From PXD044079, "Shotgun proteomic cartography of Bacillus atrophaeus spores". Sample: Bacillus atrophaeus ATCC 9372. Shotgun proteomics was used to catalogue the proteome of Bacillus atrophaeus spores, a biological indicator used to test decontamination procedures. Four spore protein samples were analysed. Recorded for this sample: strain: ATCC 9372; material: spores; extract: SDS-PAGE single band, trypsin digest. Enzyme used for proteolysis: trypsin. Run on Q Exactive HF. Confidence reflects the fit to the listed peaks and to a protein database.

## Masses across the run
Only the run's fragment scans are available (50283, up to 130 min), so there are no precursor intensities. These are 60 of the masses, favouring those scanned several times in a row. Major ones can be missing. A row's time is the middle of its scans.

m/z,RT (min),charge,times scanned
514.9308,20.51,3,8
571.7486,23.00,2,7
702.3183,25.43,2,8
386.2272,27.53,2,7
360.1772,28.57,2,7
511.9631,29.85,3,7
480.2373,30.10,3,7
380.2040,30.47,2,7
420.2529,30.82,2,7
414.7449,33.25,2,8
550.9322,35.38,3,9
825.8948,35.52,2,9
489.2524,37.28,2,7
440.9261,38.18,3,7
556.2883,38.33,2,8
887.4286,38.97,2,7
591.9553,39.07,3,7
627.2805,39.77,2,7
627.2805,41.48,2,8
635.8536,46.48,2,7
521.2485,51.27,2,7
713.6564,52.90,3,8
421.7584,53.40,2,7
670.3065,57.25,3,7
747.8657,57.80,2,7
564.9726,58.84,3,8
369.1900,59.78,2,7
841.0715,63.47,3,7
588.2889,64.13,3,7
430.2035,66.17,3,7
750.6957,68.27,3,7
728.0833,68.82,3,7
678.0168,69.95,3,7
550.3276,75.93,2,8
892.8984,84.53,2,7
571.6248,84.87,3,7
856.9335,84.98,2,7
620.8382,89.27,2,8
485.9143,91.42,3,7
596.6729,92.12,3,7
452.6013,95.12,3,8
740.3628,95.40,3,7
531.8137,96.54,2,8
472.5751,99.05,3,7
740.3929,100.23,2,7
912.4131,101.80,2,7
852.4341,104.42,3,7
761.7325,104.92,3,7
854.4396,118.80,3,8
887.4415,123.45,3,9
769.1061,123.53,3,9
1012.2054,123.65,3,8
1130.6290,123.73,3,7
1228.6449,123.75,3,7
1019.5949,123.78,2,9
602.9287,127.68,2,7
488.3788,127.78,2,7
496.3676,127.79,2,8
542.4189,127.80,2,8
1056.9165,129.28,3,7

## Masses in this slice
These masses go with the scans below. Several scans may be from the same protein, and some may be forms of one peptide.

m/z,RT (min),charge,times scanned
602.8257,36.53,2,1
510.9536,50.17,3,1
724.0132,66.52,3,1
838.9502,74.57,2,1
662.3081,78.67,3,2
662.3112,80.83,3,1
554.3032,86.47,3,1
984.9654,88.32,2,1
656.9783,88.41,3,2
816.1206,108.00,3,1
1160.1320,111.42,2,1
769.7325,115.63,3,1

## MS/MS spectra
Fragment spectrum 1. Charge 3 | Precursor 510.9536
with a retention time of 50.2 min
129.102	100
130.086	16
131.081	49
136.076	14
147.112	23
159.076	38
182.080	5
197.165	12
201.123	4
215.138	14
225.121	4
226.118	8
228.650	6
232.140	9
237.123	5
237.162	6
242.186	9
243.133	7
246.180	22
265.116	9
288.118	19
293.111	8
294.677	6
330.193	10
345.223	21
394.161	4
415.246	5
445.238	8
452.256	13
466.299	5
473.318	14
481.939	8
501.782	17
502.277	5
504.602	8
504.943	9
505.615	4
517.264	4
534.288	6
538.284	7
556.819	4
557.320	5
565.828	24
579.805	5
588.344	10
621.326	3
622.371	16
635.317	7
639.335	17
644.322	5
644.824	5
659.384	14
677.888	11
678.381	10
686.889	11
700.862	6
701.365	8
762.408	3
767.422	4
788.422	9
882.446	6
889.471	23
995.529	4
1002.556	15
Ranked matches:
1. SAEIKLTEADKLGR: 0.99
Source protein: Membrane serine protease Do (BATR1942_18270, A0ABN3ZEK9)
Peaks accounted for: 131.081 [a2], 159.076 [b2], 215.138 [internal LT], 225.121 [internal EI-H2O], 228.650 [y4-NH3^2+], 232.140 [y2], 237.162 [y4^2+], 243.133 [internal EI], 288.118 [b3], 294.677 [y5^2+], 330.193 [y6^2+], 345.223 [y3], 415.246 [y11^3+], 445.238 [y8^2+], 473.318 [y4], 481.939 [y13^3+], 501.782 [y9^2+], 504.943 [precursor-H2O^3+], 556.819 [y10-H2O^2+], 557.320 [y10-NH3^2+], 565.828 [y10^2+], 588.344 [y5], 622.371 [y11^2+], 659.384 [y6], 677.888 [y12-H2O^2+], 678.381 [y12-NH3^2+], 686.889 [y12^2+], 788.422 [y7], 889.471 [y8], 1002.556 [y9]
Probable co-eluting peptide: KIEYLDKTYEVK, 3+, precursor 510.28. Ions: 147.112 [y1], 242.186 [b2], 246.180 [y2], 534.288 [b4], 538.284 [y4], 639.335 [y5], 767.422 [y6]

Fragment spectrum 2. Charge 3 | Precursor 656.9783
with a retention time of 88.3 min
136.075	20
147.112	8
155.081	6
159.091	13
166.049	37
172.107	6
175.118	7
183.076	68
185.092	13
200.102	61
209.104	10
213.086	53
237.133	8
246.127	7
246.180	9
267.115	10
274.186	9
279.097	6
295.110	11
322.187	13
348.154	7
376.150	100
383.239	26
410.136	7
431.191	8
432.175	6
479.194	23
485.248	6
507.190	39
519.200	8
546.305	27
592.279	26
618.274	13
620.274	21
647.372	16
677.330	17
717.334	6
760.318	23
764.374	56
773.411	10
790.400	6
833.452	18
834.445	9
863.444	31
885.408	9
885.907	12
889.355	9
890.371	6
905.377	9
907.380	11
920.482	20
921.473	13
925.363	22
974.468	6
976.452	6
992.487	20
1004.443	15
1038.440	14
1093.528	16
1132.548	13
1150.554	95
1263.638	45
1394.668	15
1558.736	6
Ranked matches:
1. AQPDYMLGTEVSMYHVK: 0.99
Source protein: Monooxygenase (BATR1942_01160, A0ABN3Z619)
Peaks accounted for: 136.075 [imm. Y], 147.112 [y1], 172.107 [a2], 183.076 [b2-NH3], 185.092 [internal PD-CO], 200.102 [b2], 213.086 [internal PD], 237.133 [internal HV], 246.180 [y2], 267.115 [internal YM-CO], 279.097 [internal DY], 295.110 [internal YM], 376.150 [internal PDY], 383.239 [y3], 410.136 [internal DYM], 507.190 [internal PDYM], 519.200 [internal SMYH], 546.305 [y4], 620.274 [internal PDYML], 764.374 [y6], 863.444 [y7], 885.408 [y15^2+], 885.907 [y15^2+ isotope], 974.468 [y8-H2O], 992.487 [y8], 1093.528 [y9], 1132.548 [y10-H2O], 1150.554 [y10], 1263.638 [y11], 1394.668 [y12]
Probable co-eluting peptide: SGNAHEVDDIVWTTAGGIK, 3+, precursor 657.33. Ions: 647.372 [y7], 833.452 [y8], 925.363 [b9], 1038.440 [b10]

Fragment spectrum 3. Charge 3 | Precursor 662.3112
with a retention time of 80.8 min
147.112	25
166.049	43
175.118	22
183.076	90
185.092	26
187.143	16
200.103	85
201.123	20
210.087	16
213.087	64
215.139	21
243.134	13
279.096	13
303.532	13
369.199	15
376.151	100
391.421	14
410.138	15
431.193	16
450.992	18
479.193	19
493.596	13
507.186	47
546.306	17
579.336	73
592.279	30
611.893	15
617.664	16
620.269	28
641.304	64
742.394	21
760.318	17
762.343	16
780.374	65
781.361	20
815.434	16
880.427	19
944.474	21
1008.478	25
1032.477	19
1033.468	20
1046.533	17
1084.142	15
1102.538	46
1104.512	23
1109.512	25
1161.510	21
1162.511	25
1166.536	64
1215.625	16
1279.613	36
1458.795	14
Relative to scan 2, the neutral mass is about 16.00 Da heavier. Shared peaks include scan 2's b2, y1 and y4. Moved by the same mass: that scan's y6 to 780.374, y8 to 1008.478, y9 to 1109.512, y10 to 1166.536, y11 to 1279.613.
Ranked matches:
1. AQPDYMLGTEVSM(ox)YHVK: 0.99
Source protein: Monooxygenase (BATR1942_01160, A0ABN3Z619)
Peaks accounted for: 147.112 [y1], 183.076 [b2-NH3], 200.103 [b2], 376.151 [internal PDY], 410.138 [internal DYM], 507.186 [internal PDYM], 546.306 [y4], 620.269 [internal PDYML], 780.374 [y6], 815.434 [y7-CH4SO], 944.474 [y8-CH4SO], 1008.478 [y8], 1109.512 [y9], 1166.536 [y10], 1215.625 [y11-CH4SO], 1279.613 [y11]

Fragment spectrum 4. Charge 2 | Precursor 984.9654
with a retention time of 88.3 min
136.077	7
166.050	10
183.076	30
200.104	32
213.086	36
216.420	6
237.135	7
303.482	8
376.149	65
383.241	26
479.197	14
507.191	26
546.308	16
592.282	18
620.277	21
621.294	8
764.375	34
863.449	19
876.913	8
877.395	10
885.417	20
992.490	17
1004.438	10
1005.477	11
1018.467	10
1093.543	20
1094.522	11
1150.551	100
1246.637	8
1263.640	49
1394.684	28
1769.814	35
Same neutral mass as scan 2, in a different charge state and at about the same time. Recurring here: that scan's y6, y7, y8, y9, y10, y11, y12 and y15^2+.
Ranked matches:
1. AQPDYMLGTEVSMYHVK: 0.99
Source protein: Monooxygenase (BATR1942_01160, A0ABN3Z619)
Peaks accounted for: 136.077 [imm. Y], 183.076 [b2-NH3], 200.104 [b2], 213.086 [internal PD], 237.135 [internal HV], 376.149 [internal PDY], 383.241 [y3], 507.191 [internal PDYM], 546.308 [y4], 620.277 [internal PDYML], 764.375 [y6], 863.449 [y7], 876.913 [y15-NH3^2+], 885.417 [y15^2+], 992.490 [y8], 1093.543 [y9], 1150.551 [y10], 1246.637 [y11-NH3], 1263.640 [y11], 1394.684 [y12], 1769.814 [y15]

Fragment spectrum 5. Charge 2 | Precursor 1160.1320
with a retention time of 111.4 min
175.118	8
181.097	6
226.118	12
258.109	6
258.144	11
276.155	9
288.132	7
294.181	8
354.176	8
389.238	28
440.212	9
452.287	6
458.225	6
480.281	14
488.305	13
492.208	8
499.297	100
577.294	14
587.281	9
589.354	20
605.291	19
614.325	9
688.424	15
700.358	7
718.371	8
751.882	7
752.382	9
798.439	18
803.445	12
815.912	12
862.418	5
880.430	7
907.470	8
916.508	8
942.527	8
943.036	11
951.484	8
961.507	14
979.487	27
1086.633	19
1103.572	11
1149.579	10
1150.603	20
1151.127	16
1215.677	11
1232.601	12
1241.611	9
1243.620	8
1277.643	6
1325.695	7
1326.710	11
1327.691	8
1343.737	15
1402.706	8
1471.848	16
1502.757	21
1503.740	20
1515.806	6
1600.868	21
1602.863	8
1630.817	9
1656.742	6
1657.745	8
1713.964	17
Ranked matches:
1. FSAEGIIEKQEGLIDVTVLEK at M+1: 0.99
Source protein: Monooxygenase (BATR1942_01160, A0ABN3Z619)
Peaks accounted for: 258.109 [internal QE], 258.144 [y2-H2O], 276.155 [y2], 288.132 [b3-H2O], 389.238 [y3], 488.305 [y4], 492.208 [b5], 577.294 [a6], 587.281 [b6-H2O], 589.354 [y5], 605.291 [b6], 688.424 [y6], 700.358 [b7-H2O], 718.371 [b7], 803.445 [y7], 815.912 [b15^2+], 907.470 [b17-NH3^2+], 942.527 [y17^2+], 943.036 [y17^2+ isotope], 1086.633 [y10], 1103.572 [b10], 1150.603 [precursor-H2O^2+], 1151.127 [precursor-NH3^2+], 1215.677 [y11], 1232.601 [b11], 1326.710 [y12-NH3], 1343.737 [y12], 1402.706 [b13], 1471.848 [y13], 1515.806 [b14], 1600.868 [y14], 1630.817 [b15], 1713.964 [y15]

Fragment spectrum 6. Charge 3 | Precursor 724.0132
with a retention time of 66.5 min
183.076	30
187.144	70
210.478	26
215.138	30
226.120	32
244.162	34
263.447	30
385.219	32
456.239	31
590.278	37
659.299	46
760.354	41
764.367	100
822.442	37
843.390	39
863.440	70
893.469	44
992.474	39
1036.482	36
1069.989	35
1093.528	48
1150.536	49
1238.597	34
Against scan 4, the neutral mass is about 201.10 Da heavier. The peaks in common include scan 4's y6, y7, y8, y9 and y10.
Ranked matches:
1. GKAQPDYM(ox)LGTEVSMYHVK: 0.90
Source protein: Monooxygenase (BATR1942_01160, A0ABN3Z619)
Peaks accounted for: 385.219 [b4], 760.354 [b7], 764.367 [y6], 843.390 [b8-CH4SO], 863.440 [y7], 992.474 [y8], 1093.528 [y9], 1150.536 [y10]

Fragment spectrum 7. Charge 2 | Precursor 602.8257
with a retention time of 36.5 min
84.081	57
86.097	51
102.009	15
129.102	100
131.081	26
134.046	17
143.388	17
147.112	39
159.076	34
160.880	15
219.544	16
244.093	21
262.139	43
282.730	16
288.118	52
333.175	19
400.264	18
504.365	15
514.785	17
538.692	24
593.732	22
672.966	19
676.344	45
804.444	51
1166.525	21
Relative to scan 1, the neutral mass is about 326.20 Da lighter. Recurring here: that scan's b2 and b3. Moved by the same mass: that scan's y4 to 147.112 (y1 here), y5 to 262.139 (y2 here), y6 to 333.175 (y3 here), y9 to 676.344 (y6 here).
Ranked matches:
1. SAEIKLTEADK: 0.99
Source protein: Membrane serine protease Do (BATR1942_18270, A0ABN3ZEK9)
Peaks accounted for: 84.081 [imm. K-NH3], 86.097 [imm. L/I], 129.102 [y1-H2O], 131.081 [a2], 147.112 [y1], 159.076 [b2], 262.139 [y2], 288.118 [b3], 333.175 [y3], 514.785 [y9-H2O^2+], 676.344 [y6], 804.444 [y7]

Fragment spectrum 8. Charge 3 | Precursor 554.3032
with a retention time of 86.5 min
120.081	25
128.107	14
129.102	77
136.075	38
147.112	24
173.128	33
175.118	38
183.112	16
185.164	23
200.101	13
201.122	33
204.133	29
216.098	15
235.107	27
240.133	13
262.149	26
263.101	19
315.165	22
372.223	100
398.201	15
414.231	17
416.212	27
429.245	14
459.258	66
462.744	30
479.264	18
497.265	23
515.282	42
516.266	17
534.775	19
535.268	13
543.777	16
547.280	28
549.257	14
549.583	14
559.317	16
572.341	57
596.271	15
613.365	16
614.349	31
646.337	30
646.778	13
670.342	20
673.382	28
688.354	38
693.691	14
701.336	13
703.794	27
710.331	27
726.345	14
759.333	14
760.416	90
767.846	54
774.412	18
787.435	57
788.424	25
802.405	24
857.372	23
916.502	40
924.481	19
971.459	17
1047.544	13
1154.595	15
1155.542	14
Ranked matches:
1. VTSGAVVMGVSTLSPAGK: 0.99
Source protein: Membrane serine protease Do (BATR1942_18270, A0ABN3ZEK9)
Peaks accounted for: 129.102 [y1-H2O], 147.112 [y1], 173.128 [a2], 183.112 [b2-H2O], 201.122 [b2], 204.133 [y2], 216.098 [internal SGA], 315.165 [internal SGAV], 372.223 [y4], 398.201 [b5-H2O], 416.212 [b5], 459.258 [y5], 497.265 [b6-H2O], 515.282 [b6], 572.341 [y6], 614.349 [b7], 673.382 [y7], 760.416 [y8], 774.412 [a9], 802.405 [b9], 916.502 [y10], 1047.544 [y11]

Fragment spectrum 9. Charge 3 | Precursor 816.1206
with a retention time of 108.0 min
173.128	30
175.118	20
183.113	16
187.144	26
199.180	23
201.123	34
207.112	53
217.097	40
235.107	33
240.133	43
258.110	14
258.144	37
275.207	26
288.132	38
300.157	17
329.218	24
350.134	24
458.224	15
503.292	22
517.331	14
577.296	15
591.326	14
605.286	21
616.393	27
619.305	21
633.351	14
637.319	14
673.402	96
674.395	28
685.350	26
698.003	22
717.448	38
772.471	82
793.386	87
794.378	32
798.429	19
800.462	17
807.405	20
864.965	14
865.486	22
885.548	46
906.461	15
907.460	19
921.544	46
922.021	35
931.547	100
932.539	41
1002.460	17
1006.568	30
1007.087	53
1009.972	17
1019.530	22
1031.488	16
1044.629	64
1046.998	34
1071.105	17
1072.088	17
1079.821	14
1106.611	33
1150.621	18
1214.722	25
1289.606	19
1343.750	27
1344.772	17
Ranked matches:
1. FSAEGIIEKQEGLIDVTVLEKK: 0.99
Source protein: Monooxygenase (BATR1942_01160, A0ABN3Z619)
Peaks accounted for: 207.112 [a2], 217.097 [b2-H2O], 235.107 [b2], 258.110 [internal AEG], 275.207 [y2], 288.132 [b3-H2O], 517.331 [y4], 577.296 [a6], 605.286 [b6], 616.393 [y5], 717.448 [y6], 800.462 [y14^2+], 807.405 [b15-NH3^2+], 907.460 [b17-NH3^2+], 921.544 [y16^2+], 931.547 [y8], 1006.568 [y18^2+], 1044.629 [y9], 1071.105 [y19^2+], 1106.611 [y20^2+], 1150.621 [b21^2+], 1214.722 [y11]

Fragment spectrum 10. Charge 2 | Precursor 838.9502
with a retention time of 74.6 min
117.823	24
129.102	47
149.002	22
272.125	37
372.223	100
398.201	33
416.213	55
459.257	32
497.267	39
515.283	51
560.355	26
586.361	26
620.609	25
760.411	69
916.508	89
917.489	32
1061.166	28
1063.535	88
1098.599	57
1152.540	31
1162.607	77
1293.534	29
Against scan 8, the neutral mass is about 16.00 Da heavier. Recurring here: scan 8's b5, b6, y4, y5, y8 and y10. Shifted by that mass: that scan's y11 to 1063.535.
Ranked matches:
1. VTSGAVVM(ox)GVSTLSPAGK: 0.90
Source protein: Membrane serine protease Do (BATR1942_18270, A0ABN3ZEK9)
Peaks accounted for: 129.102 [y1-H2O], 372.223 [y4], 398.201 [b5-H2O], 416.213 [b5], 459.257 [y5], 497.267 [b6-H2O], 515.283 [b6], 760.411 [y8], 916.508 [y10], 917.489 [b10], 1063.535 [y11], 1162.607 [y12]

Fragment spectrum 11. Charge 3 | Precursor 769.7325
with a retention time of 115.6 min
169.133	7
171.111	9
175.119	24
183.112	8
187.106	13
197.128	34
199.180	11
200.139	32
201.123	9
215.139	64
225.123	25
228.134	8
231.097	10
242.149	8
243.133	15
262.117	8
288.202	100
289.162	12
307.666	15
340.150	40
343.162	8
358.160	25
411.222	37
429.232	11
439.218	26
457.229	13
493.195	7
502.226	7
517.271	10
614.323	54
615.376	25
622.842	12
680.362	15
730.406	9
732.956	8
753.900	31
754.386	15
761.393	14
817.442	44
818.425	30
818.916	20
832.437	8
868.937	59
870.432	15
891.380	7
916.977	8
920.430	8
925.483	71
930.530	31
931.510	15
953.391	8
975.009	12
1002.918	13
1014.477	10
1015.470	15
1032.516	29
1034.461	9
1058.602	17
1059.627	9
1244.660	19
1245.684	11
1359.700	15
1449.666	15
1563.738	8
Ranked matches:
1. ELDVITEFDGEKISDIVDLR at M+1: 0.99
Source protein: Membrane serine protease Do (BATR1942_18270, A0ABN3ZEK9)
Peaks accounted for: 175.119 [y1], 183.112 [internal IS-H2O], 201.123 [internal IS], 215.139 [a2], 225.123 [b2-H2O], 231.097 [internal TE], 243.133 [b2], 288.202 [y2], 340.150 [b3-H2O], 358.160 [b3], 429.232 [a4], 439.218 [b4-H2O], 457.229 [b4], 493.195 [internal TEFD], 614.323 [y11-NH3^2+], 615.376 [y5], 622.842 [y11^2+], 680.362 [y12^2+], 730.406 [y6], 753.900 [y13^2+], 817.442 [y7], 818.425 [y14^2+], 868.937 [y15^2+], 916.977 [y16-NH3^2+], 925.483 [y16^2+], 930.530 [y8], 975.009 [y17^2+], 1032.516 [y18^2+], 1058.602 [y9], 1244.660 [y11], 1359.700 [y12]

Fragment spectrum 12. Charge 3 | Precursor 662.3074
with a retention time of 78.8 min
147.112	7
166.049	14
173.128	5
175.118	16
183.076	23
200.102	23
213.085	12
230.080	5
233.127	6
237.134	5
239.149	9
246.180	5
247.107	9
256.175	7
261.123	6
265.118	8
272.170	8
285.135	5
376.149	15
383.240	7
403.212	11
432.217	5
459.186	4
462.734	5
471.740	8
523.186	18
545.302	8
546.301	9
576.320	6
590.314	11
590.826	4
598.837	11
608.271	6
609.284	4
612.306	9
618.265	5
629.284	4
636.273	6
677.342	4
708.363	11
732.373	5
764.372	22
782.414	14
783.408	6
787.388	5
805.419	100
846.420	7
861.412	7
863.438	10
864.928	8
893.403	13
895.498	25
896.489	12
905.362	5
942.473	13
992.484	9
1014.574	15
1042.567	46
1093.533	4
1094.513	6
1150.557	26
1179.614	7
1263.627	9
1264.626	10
Same precursor as scan 3, but 2 min earlier. A modification may sit on another residue here, which would move the fragments between the two sites. The peaks in common include scan 3's b2, y1 and y4.
Ranked matches:
1. AQPDYM(ox)LGTEVSMYHVK: 0.99
Source protein: Monooxygenase (BATR1942_01160, A0ABN3Z619)
Peaks accounted for: 147.112 [y1], 183.076 [b2-NH3], 200.102 [b2], 246.180 [y2], 376.149 [internal PDY], 383.240 [y3], 523.186 [internal PDYM(ox)], 546.301 [y4], 677.342 [y5], 764.372 [y6], 846.420 [y7-NH3], 861.412 [y15-CH4SO^2+], 863.438 [y7], 893.403 [y15^2+], 992.484 [y8], 1093.533 [y9], 1150.557 [y10], 1263.627 [y11], 1264.626 [y11 isotope]
Probable co-eluting peptide: VRPGSDGLLFHPYLAGER, 3+, precursor 662.02. Ions: 175.118 [y1], 256.175 [b2], 432.217 [y4], 545.302 [y5], 612.306 [b6], 708.363 [y6], 782.414 [b8], 805.419 [y7], 895.498 [b9], 942.473 [y8], 1042.567 [b10]

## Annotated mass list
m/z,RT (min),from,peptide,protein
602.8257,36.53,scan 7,SAEIKLTEADK,Membrane serine protease Do (A0ABN3ZEK9)
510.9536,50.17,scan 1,SAEIKLTEADKLGR,Membrane serine protease Do (A0ABN3ZEK9)
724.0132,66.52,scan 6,GKAQPDYM(ox)LGTEVSMYHVK,Monooxygenase (A0ABN3Z619)
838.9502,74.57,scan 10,VTSGAVVM(ox)GVSTLSPAGK,Membrane serine protease Do (A0ABN3ZEK9)
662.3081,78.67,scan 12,AQPDYM(ox)LGTEVSMYHVK,Monooxygenase (A0ABN3Z619)
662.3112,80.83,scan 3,AQPDYMLGTEVSM(ox)YHVK,Monooxygenase (A0ABN3Z619)
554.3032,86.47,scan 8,VTSGAVVMGVSTLSPAGK,Membrane serine protease Do (A0ABN3ZEK9)
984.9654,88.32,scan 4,AQPDYMLGTEVSMYHVK,Monooxygenase (A0ABN3Z619)
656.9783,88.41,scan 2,AQPDYMLGTEVSMYHVK,Monooxygenase (A0ABN3Z619)
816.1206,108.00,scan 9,FSAEGIIEKQEGLIDVTVLEKK,Monooxygenase (A0ABN3Z619)
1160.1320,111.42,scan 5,FSAEGIIEKQEGLIDVTVLEK at M+1,Monooxygenase (A0ABN3Z619)
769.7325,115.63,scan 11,ELDVITEFDGEKISDIVDLR at M+1,Membrane serine protease Do (A0ABN3ZEK9)

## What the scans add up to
- Scans 1, 7, 8, 10 and 11: 4 peptides of Membrane serine protease Do (BATR1942_18270, A0ABN3ZEK9). These scans cover residues 320-337, 342-361 and 385-398 of its 398 residues.
- Scans 2, 3, 4, 5, 6, 9 and 12: 4 peptides of Monooxygenase (BATR1942_01160, A0ABN3Z619). These scans cover residues 22-43 and 81-99 of its 107 residues.